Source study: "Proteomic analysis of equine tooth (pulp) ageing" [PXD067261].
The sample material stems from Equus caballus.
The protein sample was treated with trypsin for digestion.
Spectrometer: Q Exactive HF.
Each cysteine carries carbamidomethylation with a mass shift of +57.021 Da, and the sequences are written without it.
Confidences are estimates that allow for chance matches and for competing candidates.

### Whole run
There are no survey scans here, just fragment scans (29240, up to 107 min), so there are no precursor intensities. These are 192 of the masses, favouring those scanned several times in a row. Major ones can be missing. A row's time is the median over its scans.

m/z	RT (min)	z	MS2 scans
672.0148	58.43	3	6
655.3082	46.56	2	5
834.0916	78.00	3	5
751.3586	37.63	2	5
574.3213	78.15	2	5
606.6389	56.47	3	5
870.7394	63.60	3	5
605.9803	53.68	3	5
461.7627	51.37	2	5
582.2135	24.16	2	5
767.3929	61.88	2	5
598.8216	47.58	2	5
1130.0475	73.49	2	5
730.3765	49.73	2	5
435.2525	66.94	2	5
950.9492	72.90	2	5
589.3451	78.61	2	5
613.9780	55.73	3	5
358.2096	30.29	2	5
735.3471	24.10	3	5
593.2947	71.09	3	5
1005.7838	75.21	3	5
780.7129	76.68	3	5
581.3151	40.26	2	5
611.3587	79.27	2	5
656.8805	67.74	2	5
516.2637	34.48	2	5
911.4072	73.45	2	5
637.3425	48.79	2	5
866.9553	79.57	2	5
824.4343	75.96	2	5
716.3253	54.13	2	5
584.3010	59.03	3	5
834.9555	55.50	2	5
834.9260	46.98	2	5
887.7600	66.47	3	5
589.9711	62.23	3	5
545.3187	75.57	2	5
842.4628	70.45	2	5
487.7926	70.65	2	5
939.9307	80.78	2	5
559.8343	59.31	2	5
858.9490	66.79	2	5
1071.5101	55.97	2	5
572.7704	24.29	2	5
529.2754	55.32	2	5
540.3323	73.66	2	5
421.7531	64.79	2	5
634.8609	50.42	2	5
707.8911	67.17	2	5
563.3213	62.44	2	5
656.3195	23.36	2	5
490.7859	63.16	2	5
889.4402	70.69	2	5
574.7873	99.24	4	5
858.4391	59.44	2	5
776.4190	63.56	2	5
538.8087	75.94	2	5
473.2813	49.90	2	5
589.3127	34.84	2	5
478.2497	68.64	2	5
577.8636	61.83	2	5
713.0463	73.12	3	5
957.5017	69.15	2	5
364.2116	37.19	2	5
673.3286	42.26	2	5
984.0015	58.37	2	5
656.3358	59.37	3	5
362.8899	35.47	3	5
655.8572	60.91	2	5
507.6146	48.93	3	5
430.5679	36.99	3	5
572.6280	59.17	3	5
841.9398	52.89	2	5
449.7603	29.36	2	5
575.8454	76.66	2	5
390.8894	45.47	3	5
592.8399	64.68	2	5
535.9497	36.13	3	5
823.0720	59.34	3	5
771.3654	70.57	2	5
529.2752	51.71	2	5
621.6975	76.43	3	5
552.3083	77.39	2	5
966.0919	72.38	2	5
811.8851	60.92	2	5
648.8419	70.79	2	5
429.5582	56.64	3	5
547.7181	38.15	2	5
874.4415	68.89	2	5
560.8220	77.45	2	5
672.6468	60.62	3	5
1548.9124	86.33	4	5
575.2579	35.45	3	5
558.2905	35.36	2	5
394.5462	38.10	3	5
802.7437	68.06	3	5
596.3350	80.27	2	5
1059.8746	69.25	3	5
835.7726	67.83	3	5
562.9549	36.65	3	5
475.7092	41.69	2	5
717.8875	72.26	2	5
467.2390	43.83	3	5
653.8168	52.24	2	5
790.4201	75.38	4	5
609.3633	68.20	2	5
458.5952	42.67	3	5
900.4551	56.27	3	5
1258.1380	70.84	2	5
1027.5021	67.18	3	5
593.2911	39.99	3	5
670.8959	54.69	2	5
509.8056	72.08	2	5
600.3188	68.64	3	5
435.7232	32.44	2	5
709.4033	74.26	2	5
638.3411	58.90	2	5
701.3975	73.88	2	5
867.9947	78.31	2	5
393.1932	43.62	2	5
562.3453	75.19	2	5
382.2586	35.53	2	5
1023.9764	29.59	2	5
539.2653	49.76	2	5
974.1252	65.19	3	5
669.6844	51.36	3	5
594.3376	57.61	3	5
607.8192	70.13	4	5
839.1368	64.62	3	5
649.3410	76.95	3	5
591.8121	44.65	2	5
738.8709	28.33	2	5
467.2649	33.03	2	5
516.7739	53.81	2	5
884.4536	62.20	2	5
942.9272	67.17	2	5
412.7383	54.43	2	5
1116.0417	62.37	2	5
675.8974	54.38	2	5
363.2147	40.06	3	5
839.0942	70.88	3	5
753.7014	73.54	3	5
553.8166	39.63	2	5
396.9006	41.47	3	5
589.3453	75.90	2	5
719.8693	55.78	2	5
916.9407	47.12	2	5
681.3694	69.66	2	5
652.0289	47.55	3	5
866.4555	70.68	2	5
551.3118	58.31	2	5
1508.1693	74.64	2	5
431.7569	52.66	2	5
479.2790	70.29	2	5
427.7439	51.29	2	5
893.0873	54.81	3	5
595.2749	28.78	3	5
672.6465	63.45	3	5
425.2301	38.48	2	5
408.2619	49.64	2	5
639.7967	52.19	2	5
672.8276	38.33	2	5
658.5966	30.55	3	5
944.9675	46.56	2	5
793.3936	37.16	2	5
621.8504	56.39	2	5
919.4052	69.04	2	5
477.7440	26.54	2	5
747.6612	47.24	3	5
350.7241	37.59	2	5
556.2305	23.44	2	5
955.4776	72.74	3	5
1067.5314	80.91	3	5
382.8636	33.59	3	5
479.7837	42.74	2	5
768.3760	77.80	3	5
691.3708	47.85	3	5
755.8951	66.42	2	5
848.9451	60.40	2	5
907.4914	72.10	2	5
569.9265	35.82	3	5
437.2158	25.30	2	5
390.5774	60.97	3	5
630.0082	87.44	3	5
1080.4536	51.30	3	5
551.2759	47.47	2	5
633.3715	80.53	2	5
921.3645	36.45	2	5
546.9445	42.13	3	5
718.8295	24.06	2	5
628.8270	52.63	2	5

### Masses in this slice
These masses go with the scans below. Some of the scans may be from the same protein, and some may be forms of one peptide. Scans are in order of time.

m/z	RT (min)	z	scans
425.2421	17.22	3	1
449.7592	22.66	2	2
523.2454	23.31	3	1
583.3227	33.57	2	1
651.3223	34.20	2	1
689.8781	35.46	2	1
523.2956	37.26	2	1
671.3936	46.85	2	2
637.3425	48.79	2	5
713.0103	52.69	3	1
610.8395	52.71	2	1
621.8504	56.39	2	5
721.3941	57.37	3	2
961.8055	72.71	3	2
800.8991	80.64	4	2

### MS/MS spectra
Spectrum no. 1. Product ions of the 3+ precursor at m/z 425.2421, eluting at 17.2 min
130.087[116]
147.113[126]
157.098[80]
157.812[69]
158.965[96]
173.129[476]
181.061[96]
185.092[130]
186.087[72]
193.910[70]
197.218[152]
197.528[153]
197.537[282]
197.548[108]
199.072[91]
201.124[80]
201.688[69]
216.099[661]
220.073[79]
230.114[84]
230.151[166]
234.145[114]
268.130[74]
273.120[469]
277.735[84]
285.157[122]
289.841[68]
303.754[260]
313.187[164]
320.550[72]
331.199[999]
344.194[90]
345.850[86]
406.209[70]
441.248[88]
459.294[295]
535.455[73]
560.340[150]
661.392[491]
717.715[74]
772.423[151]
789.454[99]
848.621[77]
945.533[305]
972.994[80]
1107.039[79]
Fragment annotation: 147.11 [y1 +K]; 234.15 [y2 +S]; 331.20 [y3 +P]; 459.29 [y4 +K]; 230.15 [y4^2+]; 560.34 [y5 +T]; 661.39 [y6 +T]; 789.45 [y7 +Q]; 945.53 [y9 +GV]; 201.12 [b2 +IS]; 130.09 [y1-NH3]; 313.19 [y3-H2O]; 157.10 [y3-H2O^2+]; 772.42 [y7-NH3]; 173.13 [a2]; 185.09 [int PS]; 186.09 [int QG]; 216.10 [int SQ]; 230.11 [int QT]; 273.12 [int SQG]; 285.16 [int QGV]
Top hit: ISQGVQTTKPSK
Probability: 99%
Protein: Immmunoglobulin lambda light chain variable region (IGL, A0A0A1E6F3)

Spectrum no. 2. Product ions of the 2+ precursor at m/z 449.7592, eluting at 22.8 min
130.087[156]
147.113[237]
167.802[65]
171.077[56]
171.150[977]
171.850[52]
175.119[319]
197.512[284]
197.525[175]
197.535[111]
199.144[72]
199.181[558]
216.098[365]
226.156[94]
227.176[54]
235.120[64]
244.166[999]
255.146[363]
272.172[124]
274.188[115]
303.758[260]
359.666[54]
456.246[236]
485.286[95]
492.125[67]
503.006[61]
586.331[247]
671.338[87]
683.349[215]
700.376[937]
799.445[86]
Fragment annotation: 175.12 [y1 +R]; 272.17 [y2 +P]; 485.29 [y4 +NV]; 586.33 [y5 +T]; 700.38 [y6 +N]; 799.45 [y7 +V]; 199.14 [b2 +VV]; 255.15 [y2-NH3]; 683.35 [y6-NH3]; 171.15 [a2]; 216.10 [int NT]
Top hit: VVNTNVPR
Probability: 99%
Protein: Macrophage migration inhibitory factor (MIF, F6S243)

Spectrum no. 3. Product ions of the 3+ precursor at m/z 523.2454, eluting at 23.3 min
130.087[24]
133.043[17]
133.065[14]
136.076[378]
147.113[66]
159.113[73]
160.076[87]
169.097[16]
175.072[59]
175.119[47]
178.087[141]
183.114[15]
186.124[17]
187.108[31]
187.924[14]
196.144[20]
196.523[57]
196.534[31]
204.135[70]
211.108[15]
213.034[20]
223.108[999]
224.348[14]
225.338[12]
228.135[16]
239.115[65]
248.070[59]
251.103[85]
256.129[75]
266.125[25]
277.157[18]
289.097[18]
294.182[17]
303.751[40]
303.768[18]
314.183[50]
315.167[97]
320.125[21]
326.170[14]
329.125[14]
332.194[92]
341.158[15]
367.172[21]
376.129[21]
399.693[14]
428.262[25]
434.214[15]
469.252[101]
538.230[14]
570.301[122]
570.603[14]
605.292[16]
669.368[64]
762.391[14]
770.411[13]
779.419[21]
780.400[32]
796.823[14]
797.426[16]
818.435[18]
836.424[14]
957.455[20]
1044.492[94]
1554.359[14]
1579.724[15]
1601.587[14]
Fragment annotation: 147.11 [y1 +K]; 204.14 [y2 +G]; 332.19 [y3 +Q]; 469.25 [y4 +H]; 570.30 [y5 +T]; 669.37 [y6 +V]; 797.43 [y7 +Q]; 957.46 [y8 +C]; 1044.49 [y9 +S]; 251.10 [b2 +SY]; 130.09 [y1-NH3]; 186.12 [y2-H2O]; 187.11 [y2-NH3]; 314.18 [y3-H2O]; 315.17 [y3-NH3]; 779.42 [y7-H2O]; 780.40 [y7-NH3]; 320.13 [b3-H2O]; 223.11 [a2]; 175.07 [int SS]; 228.14 [int QV]; 239.12 [int TH]; 248.07 [int SC]; 266.13 [int HQ]; 289.10 [int CQ]; 367.17 [int THQ]; 376.13 [int SCQ]; 133.04 [imm C(cam)]; 136.08 [imm Y]
Top hit: SYSSVSCQVTHQGK
Probability: 99%
Protein: a variant or close relative of Immmunoglobulin lambda light chain variable region (IGL, A0A0A1E6F3)

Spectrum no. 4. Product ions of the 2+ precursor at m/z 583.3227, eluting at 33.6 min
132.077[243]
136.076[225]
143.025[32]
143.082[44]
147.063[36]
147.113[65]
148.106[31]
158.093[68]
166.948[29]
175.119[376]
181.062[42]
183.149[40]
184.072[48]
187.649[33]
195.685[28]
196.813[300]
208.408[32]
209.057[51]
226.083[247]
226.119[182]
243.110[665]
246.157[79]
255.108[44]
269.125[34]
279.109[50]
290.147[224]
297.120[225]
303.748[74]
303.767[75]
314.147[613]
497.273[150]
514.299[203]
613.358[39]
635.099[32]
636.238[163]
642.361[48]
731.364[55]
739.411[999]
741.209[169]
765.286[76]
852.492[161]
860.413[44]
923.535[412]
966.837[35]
Fragment annotation: 175.12 [y1 +R]; 514.30 [y4 +PIE]; 642.36 [y5 +Q]; 739.41 [y6 +P]; 852.49 [y7 +L]; 923.54 [y8 +A]; 243.11 [b2 +NQ]; 314.15 [b3 +A]; 158.09 [y1-NH3]; 497.27 [y4-NH3]; 226.08 [b2-NH3]; 297.12 [b3-NH3]; 226.12 [int PQ]
Top hit: NQALPQPIER
Probability: 99%
Protein: Immunoglobulin heavy constant mu (IGHM, A0A3Q2I9S7)

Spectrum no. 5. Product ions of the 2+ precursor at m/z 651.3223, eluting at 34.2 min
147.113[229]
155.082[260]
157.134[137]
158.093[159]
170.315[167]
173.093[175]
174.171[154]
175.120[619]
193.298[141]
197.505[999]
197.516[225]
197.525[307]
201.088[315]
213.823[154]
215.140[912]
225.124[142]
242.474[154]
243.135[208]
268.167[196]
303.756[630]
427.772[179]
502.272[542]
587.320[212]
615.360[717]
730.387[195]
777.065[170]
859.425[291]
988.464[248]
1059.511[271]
Fragment annotation: 175.12 [y1 +R]; 502.27 [y4 +AQQ]; 615.36 [y5 +L]; 730.39 [y6 +D]; 859.43 [y7 +E]; 988.46 [y8 +E]; 1059.51 [y9 +A]; 243.14 [b2 +EL]; 158.09 [y1-NH3]; 225.12 [b2-H2O]; 215.14 [a2]; 173.09 [int AE-CO]; 201.09 [int AE]
Top hit: ELAEEDLAQQR
Probability: 99%
Protein: Plectin (PLEC, A0A9L0RSR0)

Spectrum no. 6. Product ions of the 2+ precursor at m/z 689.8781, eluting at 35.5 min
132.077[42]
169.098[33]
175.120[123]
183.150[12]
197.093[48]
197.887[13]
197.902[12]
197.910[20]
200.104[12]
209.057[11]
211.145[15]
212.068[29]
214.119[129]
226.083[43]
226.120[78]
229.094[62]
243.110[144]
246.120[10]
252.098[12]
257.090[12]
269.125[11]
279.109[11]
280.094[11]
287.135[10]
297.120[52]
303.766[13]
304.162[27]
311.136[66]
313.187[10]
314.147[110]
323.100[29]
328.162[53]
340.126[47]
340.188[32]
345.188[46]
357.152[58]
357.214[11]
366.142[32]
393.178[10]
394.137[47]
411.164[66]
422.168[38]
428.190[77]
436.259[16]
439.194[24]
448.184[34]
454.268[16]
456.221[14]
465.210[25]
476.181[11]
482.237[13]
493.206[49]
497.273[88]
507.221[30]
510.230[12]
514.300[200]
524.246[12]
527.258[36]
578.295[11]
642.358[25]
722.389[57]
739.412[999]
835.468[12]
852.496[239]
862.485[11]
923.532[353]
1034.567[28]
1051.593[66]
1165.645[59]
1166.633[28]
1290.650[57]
Compared with scan 4, this peptide measures about 213.11 Da heavier. The peaks in common include scan 4's y1, y4, y5, y6, y7 and y8. Moved by the same mass: that scan's b2 to 456.22 (b4 here), b3 to 527.26 (b5 here).
Fragment annotation: 175.12 [y1 +R]; 304.16 [y2 +E]; 514.30 [y4 +PI]; 642.36 [y5 +Q]; 739.41 [y6 +P]; 852.50 [y7 +L]; 923.53 [y8 +A]; 1051.59 [y9 +Q]; 1165.65 [y10 +N]; 214.12 [b2 +VN]; 328.16 [b3 +N]; 456.22 [b4 +Q]; 527.26 [b5 +A]; 287.14 [y2-NH3]; 497.27 [y4-NH3]; 722.39 [y6-NH3]; 835.47 [y7-NH3]; 1034.57 [y9-NH3]; 197.09 [b2-NH3]; 311.14 [b3-NH3]; 439.19 [b4-NH3]; 510.23 [b5-NH3]; 183.15 [int LP-CO]; 200.10 [int QA]; 211.15 [int LP]; 226.12 [int PQ]; 229.09 [int NN]; 243.11 [int NQ]; 313.19 [int QAL]; 314.15 [int NQA]; 340.19 [int PIE]; 357.15 [int NNQ]; 428.19 [int NNQA]; 436.26 [int LPQP]
Top hit: VNNQALPQPIER
Probability: 99%
Protein: Immunoglobulin heavy constant mu (IGHM, A0A3Q2I9S7)

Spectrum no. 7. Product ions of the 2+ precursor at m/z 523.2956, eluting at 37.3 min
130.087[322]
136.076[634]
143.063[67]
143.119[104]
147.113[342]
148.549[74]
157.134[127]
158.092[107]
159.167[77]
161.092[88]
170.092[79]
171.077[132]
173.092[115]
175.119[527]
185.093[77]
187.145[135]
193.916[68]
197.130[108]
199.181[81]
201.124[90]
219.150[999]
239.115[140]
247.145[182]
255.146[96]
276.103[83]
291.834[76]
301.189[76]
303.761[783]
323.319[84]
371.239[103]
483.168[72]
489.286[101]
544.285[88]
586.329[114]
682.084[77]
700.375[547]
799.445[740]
Compared with scan 2, this peptide measures about 147.07 Da heavier. The peaks in common include that scan's y1, y5, y6 and y7.
Fragment annotation: 175.12 [y1 +R]; 371.24 [y3 +VP]; 586.33 [y5 +TN]; 700.38 [y6 +N]; 799.45 [y7 +V]; 247.15 [b2 +FV]; 158.09 [y1-NH3]; 255.15 [y2-NH3]; 219.15 [a2]; 197.13 [int VP]
Top hit: FVVNTNVPR
Probability: 99%
Protein: Macrophage migration inhibitory factor (MIF, F6S243)

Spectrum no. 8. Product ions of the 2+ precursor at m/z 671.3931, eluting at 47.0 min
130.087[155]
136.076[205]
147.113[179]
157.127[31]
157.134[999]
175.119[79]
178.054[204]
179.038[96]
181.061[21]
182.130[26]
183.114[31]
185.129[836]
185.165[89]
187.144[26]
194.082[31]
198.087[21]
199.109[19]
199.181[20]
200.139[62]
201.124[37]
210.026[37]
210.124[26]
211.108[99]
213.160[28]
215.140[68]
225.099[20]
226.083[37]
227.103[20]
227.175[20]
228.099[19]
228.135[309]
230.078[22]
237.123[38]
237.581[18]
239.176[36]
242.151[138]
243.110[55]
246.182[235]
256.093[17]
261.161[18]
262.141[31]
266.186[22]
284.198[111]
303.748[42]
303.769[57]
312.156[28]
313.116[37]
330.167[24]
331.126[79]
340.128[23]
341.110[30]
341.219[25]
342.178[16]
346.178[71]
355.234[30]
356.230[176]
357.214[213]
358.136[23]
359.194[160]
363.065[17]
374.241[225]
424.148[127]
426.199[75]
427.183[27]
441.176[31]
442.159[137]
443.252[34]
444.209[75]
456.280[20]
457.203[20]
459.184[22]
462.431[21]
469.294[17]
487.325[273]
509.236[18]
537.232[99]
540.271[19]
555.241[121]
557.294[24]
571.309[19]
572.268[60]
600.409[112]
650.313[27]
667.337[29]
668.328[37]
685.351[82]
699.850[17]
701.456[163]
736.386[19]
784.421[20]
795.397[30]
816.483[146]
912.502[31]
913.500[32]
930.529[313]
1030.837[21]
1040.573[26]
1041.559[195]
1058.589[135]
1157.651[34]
Fragment annotation: 147.11 [y1 +K]; 246.18 [y2 +V]; 374.24 [y3 +Q]; 487.33 [y4 +L]; 600.41 [y5 +L]; 701.46 [y6 +T]; 816.48 [y7 +D]; 930.53 [y8 +N]; 1058.59 [y9 +Q]; 1157.65 [y10 +V]; 185.13 [b2 +AL]; 284.20 [b3 +V]; 130.09 [y1-NH3]; 356.23 [y3-H2O]; 357.21 [y3-NH3]; 913.50 [y8-NH3]; 1040.57 [y9-H2O]; 1041.56 [y9-NH3]; 266.19 [b3-H2O]; 157.13 [a2]; 185.17 [int LV-CO]; 187.14 [int TL-CO]; 199.18 [int LL-CO]; 200.14 [int VQ-CO]; 213.16 [int LV]; 215.14 [int TL]; 227.18 [int LL]; 228.14 [int VQ]; 230.08 [int ND]; 242.15 [int LQ]; 243.11 [int QN]; 312.16 [int DTL-H2O]; 313.12 [int NDT-H2O]; 330.17 [int DTL]; 331.13 [int NDT]; 341.22 [int LVQ]; 342.18 [int VQN]; 355.23 [int LLQ]; 358.14 [int QND]; 443.25 [int DTLL]; 444.21 [int NDTL]; 456.28 [int TLLQ]; 457.20 [int VQND]; 459.18 [int QNDT]
Top hit: ALVQNDTLLQVK
Probability: 99%
Protein: H1.10 linker histone (H1-10, A0A9L0RBP9)

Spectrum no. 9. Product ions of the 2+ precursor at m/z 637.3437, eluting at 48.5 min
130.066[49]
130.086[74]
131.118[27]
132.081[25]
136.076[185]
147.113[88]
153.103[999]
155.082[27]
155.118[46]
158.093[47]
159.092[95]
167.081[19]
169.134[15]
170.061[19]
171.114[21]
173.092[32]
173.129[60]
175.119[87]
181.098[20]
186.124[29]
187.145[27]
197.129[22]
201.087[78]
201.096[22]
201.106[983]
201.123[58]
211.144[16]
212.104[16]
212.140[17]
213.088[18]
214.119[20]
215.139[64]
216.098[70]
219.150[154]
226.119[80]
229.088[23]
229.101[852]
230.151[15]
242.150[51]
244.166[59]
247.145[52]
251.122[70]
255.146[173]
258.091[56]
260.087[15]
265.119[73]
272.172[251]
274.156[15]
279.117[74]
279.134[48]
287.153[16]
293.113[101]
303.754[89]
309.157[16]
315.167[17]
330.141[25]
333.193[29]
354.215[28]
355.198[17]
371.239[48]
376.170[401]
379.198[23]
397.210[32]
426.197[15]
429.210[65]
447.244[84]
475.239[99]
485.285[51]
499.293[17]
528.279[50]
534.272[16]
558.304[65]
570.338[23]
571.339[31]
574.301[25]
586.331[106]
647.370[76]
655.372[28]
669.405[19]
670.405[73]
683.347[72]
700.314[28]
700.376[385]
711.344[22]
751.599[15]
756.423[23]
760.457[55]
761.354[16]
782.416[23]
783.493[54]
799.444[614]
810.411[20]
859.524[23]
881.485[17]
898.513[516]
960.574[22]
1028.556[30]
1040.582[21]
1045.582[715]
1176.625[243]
Relative to scan 7, this peptide measures about 228.10 Da heavier. The peaks in common include that scan's y1, y3, y5, y6 and y7. Moved by the same mass: that scan's b2 to 475.24 (b4 here).
Fragment annotation: 175.12 [y1 +R]; 272.17 [y2 +P]; 371.24 [y3 +V]; 485.29 [y4 +N]; 586.33 [y5 +T]; 700.38 [y6 +N]; 799.44 [y7 +V]; 898.51 [y8 +V]; 1045.58 [y9 +F]; 1176.63 [y10 +M]; 229.10 [b2 +PM]; 376.17 [b3 +F]; 475.24 [b4 +V]; 158.09 [y1-NH3]; 255.15 [y2-NH3]; 354.22 [y3-NH3]; 683.35 [y6-NH3]; 782.42 [y7-NH3]; 881.49 [y8-NH3]; 1028.56 [y9-NH3]; 201.11 [a2]; 447.24 [a4]; 169.13 [int VP-CO]; 186.12 [int VN-CO]; 197.13 [int VP]; 214.12 [int VN]; 216.10 [int NT]; 219.15 [int FV-CO]; 247.15 [int FV]; 251.12 [int MF-CO]; 279.12 [int MF]; 315.17 [int VNT]; 330.14 [int NTN]; 429.21 [int VNTN]
Top hit: PMFVVNTNVPR
Probability: 99%
Protein: Macrophage migration inhibitory factor (MIF, F6S243)

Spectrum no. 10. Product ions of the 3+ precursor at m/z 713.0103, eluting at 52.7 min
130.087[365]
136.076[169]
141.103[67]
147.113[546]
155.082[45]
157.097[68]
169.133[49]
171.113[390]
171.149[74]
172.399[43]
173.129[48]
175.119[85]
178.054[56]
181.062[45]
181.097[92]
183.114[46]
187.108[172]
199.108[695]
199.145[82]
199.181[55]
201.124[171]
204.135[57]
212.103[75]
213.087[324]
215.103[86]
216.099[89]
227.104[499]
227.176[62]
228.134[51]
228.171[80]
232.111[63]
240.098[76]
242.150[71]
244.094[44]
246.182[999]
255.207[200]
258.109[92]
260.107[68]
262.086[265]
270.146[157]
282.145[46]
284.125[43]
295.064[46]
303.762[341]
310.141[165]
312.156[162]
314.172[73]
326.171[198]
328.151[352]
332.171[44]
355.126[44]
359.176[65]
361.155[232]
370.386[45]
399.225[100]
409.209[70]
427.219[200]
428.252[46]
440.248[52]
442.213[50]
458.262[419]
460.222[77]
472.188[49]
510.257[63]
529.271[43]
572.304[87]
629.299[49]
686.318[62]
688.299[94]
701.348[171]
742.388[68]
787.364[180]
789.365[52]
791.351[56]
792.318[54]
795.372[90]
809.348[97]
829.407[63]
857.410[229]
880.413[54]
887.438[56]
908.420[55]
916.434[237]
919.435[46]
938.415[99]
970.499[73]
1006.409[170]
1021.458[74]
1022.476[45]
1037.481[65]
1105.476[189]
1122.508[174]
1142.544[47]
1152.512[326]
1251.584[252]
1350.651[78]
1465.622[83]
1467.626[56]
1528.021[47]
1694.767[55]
Fragment annotation: 147.11 [y1 +K]; 246.18 [y2 +V]; 458.26 [y4 +PD]; 572.30 [y5 +N]; 701.35 [y6 +E]; 829.41 [y7 +Q]; 916.43 [y8 +S]; 1152.51 [y10 +D[+21.9819]V]; 1251.58 [y11 +V]; 1350.65 [y12 +V]; 199.11 [b2 +TP]; 328.15 [b3 +E]; 427.22 [b4 +V]; 688.30 [b6 +TC]; 787.36 [b7 +V]; 1122.51 [b10 +VVD[+21.9819]]; 130.09 [y1-NH3]; 228.17 [y2-H2O]; 440.25 [y4-H2O]; 181.10 [b2-H2O]; 310.14 [b3-H2O]; 409.21 [b4-H2O]; 510.26 [b5-H2O]; 171.11 [a2]; 399.23 [a4]; 171.15 [int VV-CO]; 173.13 [int VT-CO]; 183.11 [int VT-H2O]; 187.11 [int VS]; 199.15 [int VV]; 201.12 [int VT]; 212.10 [int NP]; 213.09 [int PD]; 215.10 [int DV]; 216.10 [int SQ]; 227.10 [int PE]; 232.11 [int CV-CO]; 240.10 [int QE-H2O]; 244.09 [int EN]; 258.11 [int QE]; 260.11 [int CV]; 262.09 [int TC]; 312.16 [int PDV]; 326.17 [int PEV]; 359.18 [int CVV]; 361.16 [int VTC]; 460.22 [int VTCV]; 686.32 [int PEVTCV]
Top hit: TPEVTCVVVDVSQENPDVK plus a sodium ion in place of a proton (+21.982 Da), site not determined
Probability: 90%
Protein: Immunoglobulin heavy constant mu (IGHM, A0A3Q2I9S7)

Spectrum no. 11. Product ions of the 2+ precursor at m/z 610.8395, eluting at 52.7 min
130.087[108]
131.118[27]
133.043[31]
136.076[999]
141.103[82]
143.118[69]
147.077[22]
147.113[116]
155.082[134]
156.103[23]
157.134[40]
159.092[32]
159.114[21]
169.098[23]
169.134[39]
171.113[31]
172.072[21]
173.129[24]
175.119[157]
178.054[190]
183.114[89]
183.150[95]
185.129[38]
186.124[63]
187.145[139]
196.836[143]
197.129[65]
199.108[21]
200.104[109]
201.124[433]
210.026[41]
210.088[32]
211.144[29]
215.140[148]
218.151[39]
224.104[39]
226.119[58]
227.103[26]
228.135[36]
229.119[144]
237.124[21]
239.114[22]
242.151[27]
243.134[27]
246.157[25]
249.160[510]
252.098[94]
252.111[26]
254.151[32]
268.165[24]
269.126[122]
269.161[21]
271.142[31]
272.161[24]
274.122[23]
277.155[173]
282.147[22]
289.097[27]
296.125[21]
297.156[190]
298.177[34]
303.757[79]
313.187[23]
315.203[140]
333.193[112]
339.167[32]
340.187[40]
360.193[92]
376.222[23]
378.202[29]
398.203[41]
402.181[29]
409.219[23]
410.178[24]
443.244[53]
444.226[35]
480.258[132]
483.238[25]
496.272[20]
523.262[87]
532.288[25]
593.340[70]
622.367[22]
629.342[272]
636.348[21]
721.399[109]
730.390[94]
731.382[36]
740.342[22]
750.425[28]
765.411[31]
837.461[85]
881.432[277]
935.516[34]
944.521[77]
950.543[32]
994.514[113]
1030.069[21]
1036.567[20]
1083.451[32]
Fragment annotation: 147.11 [y1 +K]; 333.19 [y2 +W]; 532.29 [y4 +AQ]; 629.34 [y5 +P]; 730.39 [y6 +T]; 944.52 [y8 +TL]; 277.16 [b2 +YL]; 378.20 [b3 +T]; 130.09 [y1-NH3]; 443.24 [y3-H2O]; 444.23 [y3-NH3]; 360.19 [b3-H2O]; 249.16 [a2]; 297.16 [int PAQ]; 398.20 [int TPAQ]; 483.24 [int PAQW]; 136.08 [imm Y]; 159.09 [imm W]
Top hit: YLTLTPAQWK
Probability: 99%
Protein: Immmunoglobulin lambda light chain variable region (IGL, A0A0A1E6F3)

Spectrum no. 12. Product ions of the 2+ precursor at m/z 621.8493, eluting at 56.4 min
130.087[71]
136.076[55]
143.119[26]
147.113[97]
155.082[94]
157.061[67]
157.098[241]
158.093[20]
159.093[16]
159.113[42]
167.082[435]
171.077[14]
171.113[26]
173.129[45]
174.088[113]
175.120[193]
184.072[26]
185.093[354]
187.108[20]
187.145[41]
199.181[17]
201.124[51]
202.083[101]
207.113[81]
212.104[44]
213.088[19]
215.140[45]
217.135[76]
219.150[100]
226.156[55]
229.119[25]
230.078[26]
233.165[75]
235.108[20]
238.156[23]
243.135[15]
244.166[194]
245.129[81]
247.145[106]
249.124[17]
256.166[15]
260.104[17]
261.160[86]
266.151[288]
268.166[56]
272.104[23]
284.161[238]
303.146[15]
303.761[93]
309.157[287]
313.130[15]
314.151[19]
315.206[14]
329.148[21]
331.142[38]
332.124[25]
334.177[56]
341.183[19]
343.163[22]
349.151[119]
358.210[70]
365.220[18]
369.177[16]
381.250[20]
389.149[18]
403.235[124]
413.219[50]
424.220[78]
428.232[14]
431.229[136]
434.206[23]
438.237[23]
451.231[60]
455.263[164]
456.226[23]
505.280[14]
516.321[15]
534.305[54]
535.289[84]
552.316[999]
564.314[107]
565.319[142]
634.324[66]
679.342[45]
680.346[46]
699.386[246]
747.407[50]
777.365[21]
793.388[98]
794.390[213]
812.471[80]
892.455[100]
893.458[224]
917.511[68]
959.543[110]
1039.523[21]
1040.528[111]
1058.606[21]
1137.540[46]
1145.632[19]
Fragment annotation: 147.11 [y1 +K]; 244.17 [y2 +P]; 358.21 [y3 +N]; 455.26 [y4 +P]; 552.32 [y5 +P]; 699.39 [y6 +F]; 812.47 [y7 +I]; 959.54 [y8 +F]; 1058.61 [y9 +V]; 1145.63 [y10 +S]; 185.09 [b2 +PS]; 284.16 [b3 +V]; 431.23 [b4 +F]; 130.09 [y1-NH3]; 226.16 [y2-H2O]; 341.18 [y3-NH3]; 438.24 [y4-NH3]; 535.29 [y5-NH3]; 564.31 [y10-H2O^2+]; 167.08 [b2-H2O]; 266.15 [b3-H2O]; 413.22 [b4-H2O]; 157.10 [a2]; 256.17 [a3]; 403.24 [a4]; 159.11 [int SV-CO]; 187.11 [int SV]; 212.10 [int PN]; 217.14 [int FP-CO]; 219.15 [int VF-CO]; 233.17 [int FI-CO]; 245.13 [int FP]; 247.15 [int VF]; 261.16 [int FI]; 309.16 [int PPN]; 334.18 [int SVF]; 456.23 [int FPPN]; 505.28 [int FIFP]
Top hit: PSVFIFPPNPK
Probability: 99%
Protein: Immunoglobulin heavy constant mu (IGHM, A0A3Q2I9S7)

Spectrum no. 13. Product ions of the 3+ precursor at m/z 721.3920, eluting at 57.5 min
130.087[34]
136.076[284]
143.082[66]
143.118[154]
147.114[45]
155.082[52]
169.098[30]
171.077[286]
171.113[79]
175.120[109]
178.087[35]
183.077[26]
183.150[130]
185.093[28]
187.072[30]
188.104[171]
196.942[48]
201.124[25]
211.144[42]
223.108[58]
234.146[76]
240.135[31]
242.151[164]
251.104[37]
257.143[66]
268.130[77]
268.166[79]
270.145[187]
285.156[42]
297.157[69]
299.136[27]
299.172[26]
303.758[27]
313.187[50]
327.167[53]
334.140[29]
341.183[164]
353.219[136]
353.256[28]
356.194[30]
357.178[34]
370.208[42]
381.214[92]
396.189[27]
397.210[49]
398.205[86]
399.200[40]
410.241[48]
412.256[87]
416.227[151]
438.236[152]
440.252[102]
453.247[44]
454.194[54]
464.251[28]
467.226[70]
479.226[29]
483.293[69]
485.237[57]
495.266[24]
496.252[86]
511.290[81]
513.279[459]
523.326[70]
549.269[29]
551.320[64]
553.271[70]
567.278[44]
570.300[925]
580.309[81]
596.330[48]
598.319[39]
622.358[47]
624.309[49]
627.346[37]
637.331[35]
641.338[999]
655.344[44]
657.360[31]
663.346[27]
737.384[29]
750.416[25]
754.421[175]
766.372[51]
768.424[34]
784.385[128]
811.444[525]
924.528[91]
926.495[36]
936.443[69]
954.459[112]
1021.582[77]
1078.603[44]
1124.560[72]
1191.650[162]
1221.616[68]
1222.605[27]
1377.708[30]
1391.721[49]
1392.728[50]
Fragment annotation: nothing assigned
Top hit: not identified

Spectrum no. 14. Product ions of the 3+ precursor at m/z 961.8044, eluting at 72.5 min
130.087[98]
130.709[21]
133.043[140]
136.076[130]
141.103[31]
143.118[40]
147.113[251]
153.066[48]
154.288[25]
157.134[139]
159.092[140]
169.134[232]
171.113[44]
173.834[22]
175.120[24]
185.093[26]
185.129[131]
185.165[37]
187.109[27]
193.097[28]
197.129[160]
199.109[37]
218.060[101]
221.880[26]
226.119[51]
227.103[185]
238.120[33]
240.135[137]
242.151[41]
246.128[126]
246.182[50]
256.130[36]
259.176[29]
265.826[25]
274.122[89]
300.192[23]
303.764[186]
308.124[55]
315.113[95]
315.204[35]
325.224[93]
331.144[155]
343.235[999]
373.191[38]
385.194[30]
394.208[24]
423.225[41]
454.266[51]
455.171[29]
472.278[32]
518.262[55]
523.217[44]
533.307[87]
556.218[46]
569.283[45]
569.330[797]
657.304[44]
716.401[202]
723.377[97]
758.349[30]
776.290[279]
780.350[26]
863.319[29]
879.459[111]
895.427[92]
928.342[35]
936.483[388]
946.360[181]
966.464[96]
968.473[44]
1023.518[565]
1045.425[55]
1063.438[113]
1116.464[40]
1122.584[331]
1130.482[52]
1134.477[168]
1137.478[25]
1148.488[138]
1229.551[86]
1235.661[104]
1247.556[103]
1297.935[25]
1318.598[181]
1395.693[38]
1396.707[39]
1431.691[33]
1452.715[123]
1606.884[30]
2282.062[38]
Fragment annotation: 147.11 [y1 +K]; 246.18 [y2 +V]; 343.24 [y3 +P]; 472.28 [y4 +E]; 569.33 [y5 +P]; 716.40 [y6 +F]; 879.46 [y7 +Y]; 936.48 [y8 +G]; 1023.52 [y9 +S]; 1122.58 [y10 +V]; 1235.66 [y11 +L]; 1395.69 [y12 +C]; 1452.72 [y13 +G]; 185.13 [b2 +LA]; 657.30 [b7]; 758.35 [b8 +T]; 1148.49 [b12]; 1247.56 [b13 +V]; 1318.60 [b14 +A]; 1431.69 [b15 +L]; 130.09 [y1-NH3]; 325.22 [y3-H2O]; 454.27 [y4-H2O]; 1130.48 [b12-H2O]; 1229.55 [b13-H2O]; 157.13 [a2]; 143.12 [int VA-CO]; 169.13 [int PV-CO]; 171.11 [int VA]; 187.11 [int VS]; 197.13 [int PV]; 199.11 [int PE-CO]; 218.06 [int GC]; 226.12 [int APG]; 227.10 [int PE]; 242.15 [int ALG]; 246.13 [int CL-CO]; 274.12 [int CL]; 300.19 [int LVS]; 308.12 [int SGY]; 315.11 [int PGC]; 331.14 [int LGC]; 373.19 [int CLV]; 423.23 [int PEPV]; 133.04 [imm C(cam)]; 136.08 [imm Y]; 1396.71 [y12 isotope]
Top hit: LAPGCGTTSDSTVALGCLVSGYFPEPVK
Probability: 99%
Protein: Immunoglobulin heavy constant mu (IGHM, A0A3Q2I9S7)

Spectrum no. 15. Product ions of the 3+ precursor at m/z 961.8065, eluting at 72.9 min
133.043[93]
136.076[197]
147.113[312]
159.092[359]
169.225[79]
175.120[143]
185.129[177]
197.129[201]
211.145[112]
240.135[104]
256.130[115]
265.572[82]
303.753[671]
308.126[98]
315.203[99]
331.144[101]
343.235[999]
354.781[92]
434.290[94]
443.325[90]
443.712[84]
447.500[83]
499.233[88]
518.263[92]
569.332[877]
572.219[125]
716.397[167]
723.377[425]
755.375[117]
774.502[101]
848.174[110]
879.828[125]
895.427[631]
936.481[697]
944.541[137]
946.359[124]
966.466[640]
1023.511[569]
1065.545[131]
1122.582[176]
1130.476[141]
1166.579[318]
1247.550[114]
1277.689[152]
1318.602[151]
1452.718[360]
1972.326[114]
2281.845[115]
Same precursor as scan 14 and at about the same time. Recurring here: scan 14's y1, y3, y5, y6, y8, y9, y10 and y13.
Fragment annotation: 147.11 [y1 +K]; 343.24 [y3 +PV]; 569.33 [y5 +PE]; 716.40 [y6 +F]; 936.48 [y8 +GY]; 1023.51 [y9 +S]; 1122.58 [y10 +V]; 1452.72 [y13 +GCL]; 185.13 [b2 +LA]; 499.23 [b5 +PGC]; 1247.55 [b13]; 1318.60 [b14 +A]; 1130.48 [b12-H2O]; 197.13 [int PV]; 308.13 [int SGY]; 331.14 [int LGC]; 133.04 [imm C(cam)]; 136.08 [imm Y]
Top hit: LAPGCGTTSDSTVALGCLVSGYFPEPVK
Probability: 90%
Protein: Immunoglobulin heavy constant mu (IGHM, A0A3Q2I9S7)

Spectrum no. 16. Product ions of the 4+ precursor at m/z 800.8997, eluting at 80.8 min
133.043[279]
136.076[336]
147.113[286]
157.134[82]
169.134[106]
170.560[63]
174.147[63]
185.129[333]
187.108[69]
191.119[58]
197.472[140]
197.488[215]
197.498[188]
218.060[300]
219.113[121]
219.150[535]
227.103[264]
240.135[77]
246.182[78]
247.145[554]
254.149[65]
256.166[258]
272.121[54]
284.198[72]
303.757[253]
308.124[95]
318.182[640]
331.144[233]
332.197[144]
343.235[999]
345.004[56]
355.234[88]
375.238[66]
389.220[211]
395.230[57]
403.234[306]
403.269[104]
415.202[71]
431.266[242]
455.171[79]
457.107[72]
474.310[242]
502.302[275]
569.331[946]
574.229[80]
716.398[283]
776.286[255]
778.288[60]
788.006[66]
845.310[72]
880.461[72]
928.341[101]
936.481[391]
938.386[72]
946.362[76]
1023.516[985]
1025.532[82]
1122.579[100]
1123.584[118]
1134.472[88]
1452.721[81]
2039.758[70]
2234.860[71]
Compared with scan 15, the neutral mass is about 317.17 Da heavier. Recurring here: scan 15's y1, y3, y5, y6, y8, y9, y10 and y13. Shifted by that mass: that scan's b2 to 502.30 (b5 here).
Fragment annotation: 147.11 [y1 +K]; 246.18 [y2 +V]; 343.24 [y3 +P]; 569.33 [y5 +PE]; 716.40 [y6 +F]; 936.48 [y8 +GY]; 1023.52 [y9 +S]; 1122.58 [y10 +V]; 1452.72 [y13 +GCL]; 247.15 [b2 +VF]; 318.18 [b3 +A]; 431.27 [b4 +L]; 502.30 [b5 +A]; 219.15 [a2]; 403.27 [a4]; 474.31 [a5]; 157.13 [int AL-CO]; 185.13 [int AL]; 187.11 [int VS]; 191.12 [int FA-CO]; 218.06 [int GC]; 219.11 [int FA]; 227.10 [int PE]; 256.17 [int ALA]; 284.20 [int VAL]; 308.12 [int SGY]; 331.14 [int LGC]; 332.20 [int FAL]; 403.23 [int FALA]; 574.23 [int PGCGTT]; 133.04 [imm C(cam)]; 136.08 [imm Y]; 1123.58 [y10 isotope]
Top hit: VFALAPGCGTTSDSTVALGCLVSGYFPEPVK
Probability: 90%
Protein: Immunoglobulin heavy constant mu (IGHM, A0A3Q2I9S7)

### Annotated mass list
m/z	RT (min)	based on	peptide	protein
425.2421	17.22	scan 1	ISQGVQTTKPSK	IGL
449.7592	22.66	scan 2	VVNTNVPR	MIF
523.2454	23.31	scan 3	SYSSVSCQVTHQGK	a variant or close relative of IGL
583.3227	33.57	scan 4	NQALPQPIER	IGHM
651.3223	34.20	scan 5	ELAEEDLAQQR	PLEC
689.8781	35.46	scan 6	VNNQALPQPIER	IGHM
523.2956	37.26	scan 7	FVVNTNVPR	MIF
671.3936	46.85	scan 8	ALVQNDTLLQVK	H1-10
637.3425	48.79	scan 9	PMFVVNTNVPR	MIF
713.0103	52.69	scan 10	TPEVTCVVVDVSQENPDVK with a sodium ion in place of a proton (+21.982 Da) (unlocalised)	IGHM
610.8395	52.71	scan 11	YLTLTPAQWK	IGL
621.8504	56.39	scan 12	PSVFIFPPNPK	IGHM
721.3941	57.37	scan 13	no label	-
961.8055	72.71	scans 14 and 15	LAPGCGTTSDSTVALGCLVSGYFPEPVK	IGHM
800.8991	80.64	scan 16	VFALAPGCGTTSDSTVALGCLVSGYFPEPVK	IGHM

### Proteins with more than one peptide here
- Scans 1, 3 and 11: 3 peptides of Immmunoglobulin lambda light chain variable region (IGL, A0A0A1E6F3) or of its close relatives.
- Scans 2, 7 and 9: 3 peptides of Macrophage migration inhibitory factor (MIF, F6S243). These scans cover residues 2-12 of its 115 residues.
- Scans 4, 6, 10, 12, 14, 15 and 16: 6 peptides of Immunoglobulin heavy constant mu (IGHM, A0A3Q2I9S7). These scans cover residues 36-66, 154-164, 172-190 and 239-250 of its 453 residues.